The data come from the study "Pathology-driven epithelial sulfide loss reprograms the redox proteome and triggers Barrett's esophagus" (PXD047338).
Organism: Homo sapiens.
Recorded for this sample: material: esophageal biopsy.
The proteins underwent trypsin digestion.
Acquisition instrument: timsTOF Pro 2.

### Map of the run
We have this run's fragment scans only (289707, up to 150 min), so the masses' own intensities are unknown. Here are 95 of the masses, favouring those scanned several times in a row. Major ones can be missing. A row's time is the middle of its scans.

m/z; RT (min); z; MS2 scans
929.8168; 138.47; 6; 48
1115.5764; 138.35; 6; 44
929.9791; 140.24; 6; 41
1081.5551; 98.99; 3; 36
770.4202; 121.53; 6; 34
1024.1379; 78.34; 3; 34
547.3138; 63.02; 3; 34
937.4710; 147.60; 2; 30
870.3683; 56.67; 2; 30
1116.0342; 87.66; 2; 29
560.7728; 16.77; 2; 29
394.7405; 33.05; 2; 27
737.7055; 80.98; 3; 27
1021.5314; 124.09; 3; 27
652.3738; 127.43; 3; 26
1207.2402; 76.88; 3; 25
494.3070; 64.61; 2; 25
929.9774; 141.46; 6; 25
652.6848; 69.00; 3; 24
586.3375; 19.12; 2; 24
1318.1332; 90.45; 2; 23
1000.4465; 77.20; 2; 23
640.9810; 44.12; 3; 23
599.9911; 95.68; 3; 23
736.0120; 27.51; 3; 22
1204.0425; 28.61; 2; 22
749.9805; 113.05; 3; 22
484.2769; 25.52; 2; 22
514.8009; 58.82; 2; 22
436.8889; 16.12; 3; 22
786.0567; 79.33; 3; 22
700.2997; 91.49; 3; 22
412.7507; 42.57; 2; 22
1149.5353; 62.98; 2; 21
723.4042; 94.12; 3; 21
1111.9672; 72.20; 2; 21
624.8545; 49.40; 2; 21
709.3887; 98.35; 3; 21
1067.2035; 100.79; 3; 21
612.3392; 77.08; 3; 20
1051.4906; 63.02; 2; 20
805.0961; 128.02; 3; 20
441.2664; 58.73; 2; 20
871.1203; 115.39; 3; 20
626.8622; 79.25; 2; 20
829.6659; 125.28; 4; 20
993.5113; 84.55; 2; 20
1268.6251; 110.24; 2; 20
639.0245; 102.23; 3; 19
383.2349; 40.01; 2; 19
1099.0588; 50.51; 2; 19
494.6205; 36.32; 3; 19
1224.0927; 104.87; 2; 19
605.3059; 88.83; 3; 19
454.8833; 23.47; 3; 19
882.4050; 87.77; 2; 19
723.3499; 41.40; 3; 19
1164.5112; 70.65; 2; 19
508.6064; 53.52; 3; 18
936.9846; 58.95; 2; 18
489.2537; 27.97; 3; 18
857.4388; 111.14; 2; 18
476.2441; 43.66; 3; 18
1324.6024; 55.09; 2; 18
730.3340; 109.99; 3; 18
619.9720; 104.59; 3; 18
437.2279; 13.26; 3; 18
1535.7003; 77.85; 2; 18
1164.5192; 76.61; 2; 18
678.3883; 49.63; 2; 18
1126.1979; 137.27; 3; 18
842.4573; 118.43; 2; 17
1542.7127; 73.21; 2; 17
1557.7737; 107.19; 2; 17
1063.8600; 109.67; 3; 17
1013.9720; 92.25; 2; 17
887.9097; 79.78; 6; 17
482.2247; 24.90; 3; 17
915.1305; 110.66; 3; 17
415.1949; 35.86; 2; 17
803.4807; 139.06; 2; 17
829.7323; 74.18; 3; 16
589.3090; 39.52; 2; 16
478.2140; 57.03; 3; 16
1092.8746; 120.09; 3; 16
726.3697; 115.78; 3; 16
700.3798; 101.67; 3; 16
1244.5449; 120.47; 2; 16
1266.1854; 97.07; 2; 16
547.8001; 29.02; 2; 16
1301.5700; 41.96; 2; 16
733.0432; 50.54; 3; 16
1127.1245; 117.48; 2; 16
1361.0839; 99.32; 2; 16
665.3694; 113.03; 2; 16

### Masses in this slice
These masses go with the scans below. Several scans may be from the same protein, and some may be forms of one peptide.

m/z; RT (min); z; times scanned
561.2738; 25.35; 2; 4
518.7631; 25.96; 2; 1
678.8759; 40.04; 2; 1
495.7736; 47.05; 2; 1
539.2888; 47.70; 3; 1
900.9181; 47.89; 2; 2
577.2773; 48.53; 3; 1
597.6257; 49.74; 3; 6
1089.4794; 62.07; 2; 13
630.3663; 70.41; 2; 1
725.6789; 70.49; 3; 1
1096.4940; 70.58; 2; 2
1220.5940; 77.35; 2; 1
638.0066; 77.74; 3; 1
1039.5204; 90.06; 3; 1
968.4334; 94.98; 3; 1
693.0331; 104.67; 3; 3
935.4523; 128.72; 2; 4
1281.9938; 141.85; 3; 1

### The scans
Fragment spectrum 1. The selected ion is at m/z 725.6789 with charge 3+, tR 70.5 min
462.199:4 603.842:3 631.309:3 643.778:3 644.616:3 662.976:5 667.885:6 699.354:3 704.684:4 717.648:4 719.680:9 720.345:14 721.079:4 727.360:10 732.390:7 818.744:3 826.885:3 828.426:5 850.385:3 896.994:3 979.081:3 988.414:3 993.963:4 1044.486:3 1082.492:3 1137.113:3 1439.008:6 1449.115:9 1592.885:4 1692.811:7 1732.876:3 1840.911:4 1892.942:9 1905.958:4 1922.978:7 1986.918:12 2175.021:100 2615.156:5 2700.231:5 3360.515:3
Explained peaks: 1986.918 is y16; 993.963 is y16 2+; 662.976 is y16 3+; 1044.486 is y17 2+
Best match: STM[+15.9949]M[+15.9949]TQEQIQKEYDALVK
ID confidence: 60%
Protein: Unconventional myosin-VI (MYO6, Q9UM54), if the peptide is right

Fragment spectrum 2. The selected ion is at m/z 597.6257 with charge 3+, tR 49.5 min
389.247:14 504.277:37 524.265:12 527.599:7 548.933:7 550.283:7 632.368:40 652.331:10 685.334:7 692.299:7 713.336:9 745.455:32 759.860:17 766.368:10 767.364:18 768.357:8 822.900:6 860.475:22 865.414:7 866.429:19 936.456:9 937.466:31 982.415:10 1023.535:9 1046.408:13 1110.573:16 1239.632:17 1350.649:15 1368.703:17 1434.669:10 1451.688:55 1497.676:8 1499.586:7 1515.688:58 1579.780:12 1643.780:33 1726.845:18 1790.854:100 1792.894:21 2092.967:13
Explained peaks: 389.247 is y3; 504.277 is y4; 632.368 is y5; 745.455 is y6; 860.475 is y7; 1023.535 is y8; 1110.573 is y9; 1515.688 is y12; 1643.780 is y13; 1046.408 is b8; 1350.649 is y11-H2O; 1451.688 is y12-CH4SO; 1497.676 is y12-H2O; 1579.780 is y13-CH4SO; 1790.854 is parent
Best match: FKM[+15.9949]EESYDLKDTLR
ID confidence: 99%
Protein: Serpin B4 (SERPINB4, P48594)

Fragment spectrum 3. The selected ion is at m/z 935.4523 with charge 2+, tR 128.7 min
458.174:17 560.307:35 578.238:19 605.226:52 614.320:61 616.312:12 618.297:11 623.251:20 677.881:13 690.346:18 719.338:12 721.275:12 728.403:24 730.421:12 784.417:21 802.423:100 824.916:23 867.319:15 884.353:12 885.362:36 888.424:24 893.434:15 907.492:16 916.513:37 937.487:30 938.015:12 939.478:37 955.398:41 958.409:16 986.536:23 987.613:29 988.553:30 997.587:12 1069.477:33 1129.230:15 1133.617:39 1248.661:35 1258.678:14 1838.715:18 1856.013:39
Explained peaks: 560.307 is y5; 802.423 is y7; 986.536 is y9; 1133.617 is y10; 623.251 is b5; 884.353 is b7; 955.398 is b8; 784.417 is y7-H2O; 458.174 is b4-H2O; 605.226 is b5-H2O; 867.319 is b7-NH3
Best match: [-17.0265]-QYNSFNFALLEDVQAK
ID confidence: 90%
Protein: Serpin B4 (SERPINB4, P48594)

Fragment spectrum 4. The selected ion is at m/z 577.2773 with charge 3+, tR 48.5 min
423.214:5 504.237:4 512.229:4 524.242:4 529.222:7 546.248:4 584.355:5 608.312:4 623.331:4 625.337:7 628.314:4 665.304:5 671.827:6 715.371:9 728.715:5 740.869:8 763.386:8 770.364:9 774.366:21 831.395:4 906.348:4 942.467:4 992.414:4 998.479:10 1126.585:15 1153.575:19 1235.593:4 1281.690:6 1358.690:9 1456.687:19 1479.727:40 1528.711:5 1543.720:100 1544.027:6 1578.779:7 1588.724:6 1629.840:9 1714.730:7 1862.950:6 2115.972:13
Explained peaks: 623.331 is y5; 770.364 is y6; 998.479 is y8; 1126.585 is y9; 628.314 is y10 2+; 671.827 is y11 2+; 1456.687 is y12; 1543.720 is y13; 1479.727 is y13-CH4SO
Best match: SVSNSEKDIM[+15.9949]AEIYK
ID confidence: 99%
Protein: Cathepsin B (CTSB, P07858)

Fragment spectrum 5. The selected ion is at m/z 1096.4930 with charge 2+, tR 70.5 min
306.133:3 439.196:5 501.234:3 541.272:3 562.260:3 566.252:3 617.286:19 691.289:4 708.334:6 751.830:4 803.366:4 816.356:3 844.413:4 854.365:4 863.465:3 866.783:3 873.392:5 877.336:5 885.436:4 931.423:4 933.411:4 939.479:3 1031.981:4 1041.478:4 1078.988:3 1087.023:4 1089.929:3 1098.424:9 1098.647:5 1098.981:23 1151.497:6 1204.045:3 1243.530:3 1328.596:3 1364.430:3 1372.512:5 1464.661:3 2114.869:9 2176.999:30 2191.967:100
Explained peaks: 617.286 is y5; 873.392 is y8; 439.196 is b3; 566.252 is y10-H2O 2+; 708.334 is b6-H2O; 2191.967 is parent
Best match: FYQTSVESTD[+14.0157]FANAPEESR
ID confidence: 20%
Not ruled out: FYQTSVE[+14.0157]STDFANAPEESR, 20%
Protein: Serpin B4 (SERPINB4, P48594), if the peptide is right

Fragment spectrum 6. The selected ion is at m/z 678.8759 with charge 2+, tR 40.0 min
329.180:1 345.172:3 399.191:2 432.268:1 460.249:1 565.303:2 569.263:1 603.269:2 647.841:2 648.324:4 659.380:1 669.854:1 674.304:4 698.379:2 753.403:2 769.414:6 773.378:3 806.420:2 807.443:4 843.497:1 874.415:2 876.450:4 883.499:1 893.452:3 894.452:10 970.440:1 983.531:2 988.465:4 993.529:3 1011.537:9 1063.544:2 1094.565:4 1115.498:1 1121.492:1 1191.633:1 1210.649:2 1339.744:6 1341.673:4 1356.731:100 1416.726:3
Explained peaks: 659.380 is y6; 698.379 is b6; 769.414 is b7; 1011.537 is b9; 1210.649 is b11; 329.180 is y3-NH3; 883.499 is y8-H2O; 993.529 is b9-H2O
Best match: RVAEELALEQAK
ID confidence: 90%
Protein: MICOS complex subunit MIC19 (CHCHD3, Q9NX63)

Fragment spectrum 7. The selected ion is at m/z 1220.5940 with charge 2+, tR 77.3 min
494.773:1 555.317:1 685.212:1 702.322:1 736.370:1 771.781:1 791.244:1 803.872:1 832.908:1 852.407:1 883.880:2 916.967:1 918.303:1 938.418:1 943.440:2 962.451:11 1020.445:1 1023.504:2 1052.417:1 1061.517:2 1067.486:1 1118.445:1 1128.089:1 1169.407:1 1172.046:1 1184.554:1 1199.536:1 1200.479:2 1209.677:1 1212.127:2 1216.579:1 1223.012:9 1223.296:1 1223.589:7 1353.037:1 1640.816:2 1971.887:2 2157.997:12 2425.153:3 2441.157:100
Explained peaks: 962.451 is y8; 1061.517 is y9; 943.440 is y17 2+; 1023.504 is b10
Best match: GLIPSSPQNEPTASVPPESDVYR
ID confidence: 60%
Protein: Isoform 2 of PDZ and LIM domain protein 3 (PDLIM3, Q53GG5-2), if the peptide is right

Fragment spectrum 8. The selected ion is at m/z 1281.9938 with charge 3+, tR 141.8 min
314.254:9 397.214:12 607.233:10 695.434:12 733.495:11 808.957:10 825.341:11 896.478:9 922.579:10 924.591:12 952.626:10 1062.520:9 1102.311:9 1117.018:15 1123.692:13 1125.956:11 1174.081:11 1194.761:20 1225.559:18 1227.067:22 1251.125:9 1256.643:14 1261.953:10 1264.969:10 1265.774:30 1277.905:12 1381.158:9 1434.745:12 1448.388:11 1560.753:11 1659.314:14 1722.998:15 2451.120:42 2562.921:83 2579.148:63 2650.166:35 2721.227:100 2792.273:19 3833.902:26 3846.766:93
Explained peaks: 1225.559 is y21 2+; 2579.148 is y22; 2650.166 is y23; 2721.227 is y24; 2792.273 is y25; 1123.692 is b11; 1265.774 is b13
Best match: TVLLSLQALLAAAEPDDPQDAVVANQYKQNPEM[+15.9949]FK
ID confidence: 60%
Protein: Ubiquitin-conjugating enzyme E2 K (UBE2K, P61086), if the peptide is right

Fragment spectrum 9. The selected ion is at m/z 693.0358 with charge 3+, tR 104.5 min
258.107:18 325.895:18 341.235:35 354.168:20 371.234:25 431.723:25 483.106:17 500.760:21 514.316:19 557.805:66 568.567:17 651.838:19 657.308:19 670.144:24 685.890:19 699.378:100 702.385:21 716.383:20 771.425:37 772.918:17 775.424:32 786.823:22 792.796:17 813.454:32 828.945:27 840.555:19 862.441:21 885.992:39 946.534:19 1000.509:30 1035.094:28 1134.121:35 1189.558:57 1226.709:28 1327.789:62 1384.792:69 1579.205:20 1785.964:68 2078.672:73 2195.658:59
Explained peaks: 699.378 is y6; 862.441 is y7; 431.723 is y7 2+; 651.838 is y11 2+; 1785.964 is y15; 775.424 is b6; 557.805 is b9 2+
Best match: YQLEIKIPETYPFNPPK
ID confidence: 90%
Protein: Ubiquitin-conjugating enzyme E2 K (UBE2K, P61086)

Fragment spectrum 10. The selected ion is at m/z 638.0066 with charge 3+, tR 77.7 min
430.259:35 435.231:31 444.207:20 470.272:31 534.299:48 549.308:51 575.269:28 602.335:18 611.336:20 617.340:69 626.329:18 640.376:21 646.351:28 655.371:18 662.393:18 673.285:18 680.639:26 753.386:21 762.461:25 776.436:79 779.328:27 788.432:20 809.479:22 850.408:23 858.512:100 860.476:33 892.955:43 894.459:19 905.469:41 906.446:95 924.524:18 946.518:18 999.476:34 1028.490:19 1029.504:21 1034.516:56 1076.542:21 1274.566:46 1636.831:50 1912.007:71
Explained peaks: 435.231 is y3; 534.299 is y4; 662.393 is y5; 858.512 is y7; 1636.831 is y15; 646.351 is b6; 850.408 is b8; 1912.007 is parent
Best match: KFGEAIGM[+15.9949]GFPVKVPYR
ID confidence: 90%
Protein: General transcription factor II-I (GTF2I, P78347)

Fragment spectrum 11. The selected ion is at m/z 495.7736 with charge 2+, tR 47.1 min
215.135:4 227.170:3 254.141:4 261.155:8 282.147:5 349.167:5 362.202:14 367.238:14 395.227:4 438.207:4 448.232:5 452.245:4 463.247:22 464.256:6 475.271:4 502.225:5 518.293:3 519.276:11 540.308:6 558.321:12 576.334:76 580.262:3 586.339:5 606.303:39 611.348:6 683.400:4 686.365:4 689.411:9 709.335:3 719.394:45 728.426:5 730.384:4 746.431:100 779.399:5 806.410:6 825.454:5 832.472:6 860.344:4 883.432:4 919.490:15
Explained peaks: 349.167 is y3; 448.232 is y4; 519.276 is y5; 606.303 is y6; 719.394 is y7; 832.472 is y8; 919.490 is y9; 367.238 is b4-H2O
Best match: ASLISAVSDK
ID confidence: 99%
Protein: Tumor susceptibility gene 101 protein (TSG101, Q99816)

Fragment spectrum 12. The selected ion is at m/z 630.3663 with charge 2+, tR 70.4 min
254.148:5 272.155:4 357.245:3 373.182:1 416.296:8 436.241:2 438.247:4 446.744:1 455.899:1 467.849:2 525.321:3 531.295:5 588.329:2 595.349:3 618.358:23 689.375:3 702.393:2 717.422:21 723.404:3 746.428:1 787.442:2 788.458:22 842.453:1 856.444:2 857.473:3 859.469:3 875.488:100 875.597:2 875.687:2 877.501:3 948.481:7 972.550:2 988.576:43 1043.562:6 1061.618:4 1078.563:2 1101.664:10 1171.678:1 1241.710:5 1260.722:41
Against scan 11, the neutral mass is about 269.19 Da heavier. Moved by the same mass: scan 11's y3 to 618.358 (y5 here), y4 to 717.422 (y6 here), y5 to 788.458 (y7 here), y6 to 875.488 (y8 here), y7 to 988.576 (y9 here).
Explained peaks: 416.296 is y3; 618.358 is y5; 717.422 is y6; 788.458 is y7; 875.488 is y8; 438.247 is y8 2+; 988.576 is y9; 1101.664 is y10; 857.473 is y8-H2O; 1171.678 is y11-NH3; 254.148 is b3-H2O
Best match: ASLISAVSDKLR
ID confidence: 99%
Protein: Tumor susceptibility gene 101 protein (TSG101, Q99816)

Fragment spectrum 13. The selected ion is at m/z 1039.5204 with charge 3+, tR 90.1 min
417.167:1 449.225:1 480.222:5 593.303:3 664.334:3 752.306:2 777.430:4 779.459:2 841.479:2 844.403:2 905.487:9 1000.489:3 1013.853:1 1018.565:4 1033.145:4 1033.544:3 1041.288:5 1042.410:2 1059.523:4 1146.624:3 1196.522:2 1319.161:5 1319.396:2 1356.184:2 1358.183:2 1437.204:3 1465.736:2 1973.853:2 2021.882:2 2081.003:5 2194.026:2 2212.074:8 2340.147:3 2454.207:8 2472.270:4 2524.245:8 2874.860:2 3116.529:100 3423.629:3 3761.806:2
Explained peaks: 480.222 is y4; 593.303 is y5; 664.334 is y6; 777.430 is y7; 905.487 is y8; 1018.565 is y9; 1146.624 is y10; 2472.270 is y22; 1465.736 is y26 2+; 844.403 is b8; 1000.489 is b9; 2212.074 is b20; 2340.147 is b21; 2524.245 is b23; 1319.161 is b24 2+; 2454.207 is y22-H2O; 2081.003 is b19-H2O; 2194.026 is b20-H2O; 3116.529 is parent
Best match: VSSELEQARPQTSGEEELQLQLALAM[+15.9949]SR
ID confidence: 90%
Protein: Epsin-2 (EPN2, O95208)

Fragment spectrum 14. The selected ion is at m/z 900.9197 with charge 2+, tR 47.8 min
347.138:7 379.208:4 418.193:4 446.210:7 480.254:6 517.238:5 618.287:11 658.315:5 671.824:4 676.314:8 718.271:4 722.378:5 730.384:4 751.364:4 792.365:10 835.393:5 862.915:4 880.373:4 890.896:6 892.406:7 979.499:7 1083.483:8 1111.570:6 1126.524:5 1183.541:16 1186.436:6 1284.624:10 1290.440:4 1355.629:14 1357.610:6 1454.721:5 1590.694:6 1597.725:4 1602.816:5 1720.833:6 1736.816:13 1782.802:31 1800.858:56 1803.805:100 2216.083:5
Explained peaks: 379.208 is y3; 480.254 is y4; 979.499 is y9; 1126.524 is y10; 1183.541 is y11; 1284.624 is y12; 1355.629 is y13; 1454.721 is y14; 347.138 is b3; 446.210 is b4; 517.238 is b5; 618.287 is b6; 892.406 is parent-NH3 2+
Best match: M[+15.9949]AQVATGM[+15.9949]GSNQITFGR
ID confidence: 99%
Protein: Epsin-2 (EPN2, O95208)

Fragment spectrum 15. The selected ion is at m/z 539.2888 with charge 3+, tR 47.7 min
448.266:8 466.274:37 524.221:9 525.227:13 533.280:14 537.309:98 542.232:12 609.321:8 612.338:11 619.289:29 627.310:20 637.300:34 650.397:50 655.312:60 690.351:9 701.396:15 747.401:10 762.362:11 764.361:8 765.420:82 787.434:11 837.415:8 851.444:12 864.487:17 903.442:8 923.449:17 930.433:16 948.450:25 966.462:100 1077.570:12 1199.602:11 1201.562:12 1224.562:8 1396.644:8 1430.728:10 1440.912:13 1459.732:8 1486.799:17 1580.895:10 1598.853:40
Explained peaks: 537.309 is y4; 650.397 is y5; 765.420 is y6; 851.444 is b7; 966.462 is b8; 747.401 is y6-H2O; 609.321 is y10-H2O 2+; 1486.799 is y12-H2O; 948.450 is b8-H2O; 533.280 is parent-H2O 3+
Best match: [-17.0265]-QLREQVNDLFSRK
ID confidence: 80%
Not ruled out: [-17.0265]-QLREQNVDLFSRK, 5%
Protein: General transcription factor II-I (GTF2I, P78347) (or a close relative), if the peptide is right

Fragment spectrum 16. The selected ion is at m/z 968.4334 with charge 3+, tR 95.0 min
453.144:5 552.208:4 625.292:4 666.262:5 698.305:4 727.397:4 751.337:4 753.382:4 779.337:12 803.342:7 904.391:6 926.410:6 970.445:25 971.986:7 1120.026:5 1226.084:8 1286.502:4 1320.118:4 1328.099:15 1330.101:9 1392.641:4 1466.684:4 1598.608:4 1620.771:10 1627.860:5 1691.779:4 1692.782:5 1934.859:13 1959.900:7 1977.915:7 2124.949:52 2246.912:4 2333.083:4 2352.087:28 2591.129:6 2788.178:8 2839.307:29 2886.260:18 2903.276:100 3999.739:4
Explained peaks: 727.397 is y7; 1392.641 is y13; 753.382 is y14 2+; 1620.771 is y15; 1691.779 is y16; 1977.915 is y19; 2124.949 is y20; 2352.087 is y22; 1226.084 is y23 2+; 1320.118 is y25 2+; 453.144 is b4; 552.208 is b5; 666.262 is b6; 779.337 is b7; 926.410 is b8; 1959.900 is y19-H2O; 2903.276 is parent; 1692.782 is y16 isotope
Best match: TM[+31.9898]GMVNIFNGDADLSGM[+15.9949]TWSHGLSVSK
ID confidence: 30%
Not ruled out: TM[+31.9898]GMVNIFNGDADLSGMTW[+15.9949]SHGLSVSK, 5%
Protein: Serpin B4 (SERPINB4, P48594), if the peptide is right

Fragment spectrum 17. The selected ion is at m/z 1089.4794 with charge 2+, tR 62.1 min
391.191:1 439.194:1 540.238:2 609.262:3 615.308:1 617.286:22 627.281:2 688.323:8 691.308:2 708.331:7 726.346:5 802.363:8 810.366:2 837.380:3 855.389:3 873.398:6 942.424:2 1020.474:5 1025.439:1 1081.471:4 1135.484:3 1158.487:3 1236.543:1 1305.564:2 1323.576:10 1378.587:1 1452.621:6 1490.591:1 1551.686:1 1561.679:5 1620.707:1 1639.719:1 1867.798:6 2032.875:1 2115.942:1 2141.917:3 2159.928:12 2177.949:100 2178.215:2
Explained peaks: 391.191 is y3; 617.286 is y5; 688.323 is y6; 802.363 is y7; 873.398 is y8; 1020.474 is y9; 1135.484 is y10; 1236.543 is y11; 1323.576 is y12; 1452.621 is y13; 1551.686 is y14; 1867.798 is y17; 439.194 is b3; 540.238 is b4; 627.281 is b5; 726.346 is b6; 855.389 is b7; 942.424 is b8; 1158.487 is b10; 1305.564 is b11; 1561.679 is b14; 1620.707 is y15-H2O; 609.262 is b5-H2O; 708.331 is b6-H2O; 837.380 is b7-H2O; 1025.439 is b9-H2O; 2177.949 is parent
Best match: FYQTSVESTDFANAPEESR
ID confidence: 99%
Protein: Serpin B4 (SERPINB4, P48594)

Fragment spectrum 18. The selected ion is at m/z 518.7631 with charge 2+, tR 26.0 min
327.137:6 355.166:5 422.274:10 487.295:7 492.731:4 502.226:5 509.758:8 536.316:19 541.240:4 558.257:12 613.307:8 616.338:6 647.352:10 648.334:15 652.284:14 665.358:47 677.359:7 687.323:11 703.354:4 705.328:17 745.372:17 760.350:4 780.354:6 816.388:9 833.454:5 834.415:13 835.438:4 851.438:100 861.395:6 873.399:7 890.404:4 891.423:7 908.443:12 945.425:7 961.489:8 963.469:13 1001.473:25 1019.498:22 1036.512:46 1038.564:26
Explained peaks: 422.274 is y3; 536.316 is y4; 665.358 is y5; 851.438 is y6; 890.404 is b7; 647.352 is y5-H2O; 648.334 is y5-NH3; 834.415 is y6-NH3; 961.489 is y7-H2O; 509.758 is parent-H2O 2+; 1036.512 is parent
Best match: GQWENKFK
ID confidence: 99%
Protein: Serpin B4 (SERPINB4, P48594)

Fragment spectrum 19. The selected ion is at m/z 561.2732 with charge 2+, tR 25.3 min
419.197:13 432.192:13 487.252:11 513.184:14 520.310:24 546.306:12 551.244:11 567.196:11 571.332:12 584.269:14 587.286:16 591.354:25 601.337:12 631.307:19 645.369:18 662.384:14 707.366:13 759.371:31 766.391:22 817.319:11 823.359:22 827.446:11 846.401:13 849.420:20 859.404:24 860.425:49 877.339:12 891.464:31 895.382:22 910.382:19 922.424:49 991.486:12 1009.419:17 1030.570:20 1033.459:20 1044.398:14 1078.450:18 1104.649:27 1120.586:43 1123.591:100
Explained peaks: 520.310 is y4; 591.354 is y5; 662.384 is y6; 891.464 is y8; 645.369 is y6-NH3; 513.184 is b5-H2O
Best match: ETDNAAIIM[+15.9949]K
ID confidence: 75%
Protein: Glia maturation factor gamma (GMFG, O60234), if the peptide is right

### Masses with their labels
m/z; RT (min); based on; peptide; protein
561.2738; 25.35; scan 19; ETDNAAIIM[+15.9949]K (uncertain); GMFG, if the peptide is right
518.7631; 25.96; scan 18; GQWENKFK; SERPINB4
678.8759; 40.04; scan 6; RVAEELALEQAK; CHCHD3
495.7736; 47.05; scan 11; ASLISAVSDK; TSG101
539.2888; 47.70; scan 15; [-17.0265]-QLREQVNDLFSRK (uncertain); GTF2I (or a close relative), if the peptide is right
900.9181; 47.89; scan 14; M[+15.9949]AQVATGM[+15.9949]GSNQITFGR; EPN2
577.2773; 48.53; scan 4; SVSNSEKDIM[+15.9949]AEIYK; CTSB
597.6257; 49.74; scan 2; FKM[+15.9949]EESYDLKDTLR; SERPINB4
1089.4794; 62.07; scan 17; FYQTSVESTDFANAPEESR; SERPINB4
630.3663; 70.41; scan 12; ASLISAVSDKLR; TSG101
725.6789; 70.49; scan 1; STM[+15.9949]M[+15.9949]TQEQIQKEYDALVK (uncertain); MYO6, if the peptide is right
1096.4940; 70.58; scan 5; FYQTSVESTD[+14.0157]FANAPEESR (only a guess); SERPINB4, if the peptide is right
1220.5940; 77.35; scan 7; GLIPSSPQNEPTASVPPESDVYR (uncertain); PDLIM3, if the peptide is right
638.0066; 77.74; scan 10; KFGEAIGM[+15.9949]GFPVKVPYR; GTF2I
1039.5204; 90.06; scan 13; VSSELEQARPQTSGEEELQLQLALAM[+15.9949]SR; EPN2
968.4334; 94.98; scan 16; TM[+31.9898]GMVNIFNGDADLSGM[+15.9949]TWSHGLSVSK (only a guess); SERPINB4, if the peptide is right
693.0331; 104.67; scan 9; YQLEIKIPETYPFNPPK; UBE2K
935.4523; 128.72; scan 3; [-17.0265]-QYNSFNFALLEDVQAK; SERPINB4
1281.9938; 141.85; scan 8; TVLLSLQALLAAAEPDDPQDAVVANQYKQNPEM[+15.9949]FK (uncertain); UBE2K, if the peptide is right

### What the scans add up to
- Scans 2, 3, 17 and 18: 4 peptides of Serpin B4 (SERPINB4, P48594). These scans cover residues 126-144, 184-191, 215-230 and 287-300 of its 390 residues. Scans 5 and 16 may belong here too.
- Scans 11 and 12: 2 peptides of Tumor susceptibility gene 101 protein (TSG101, Q99816). These scans cover residues 228-239 of its 390 residues.
- Scans 13 and 14: 2 peptides of Epsin-2 (EPN2, O95208). These scans cover residues 154-170 and 261-288 of its 641 residues.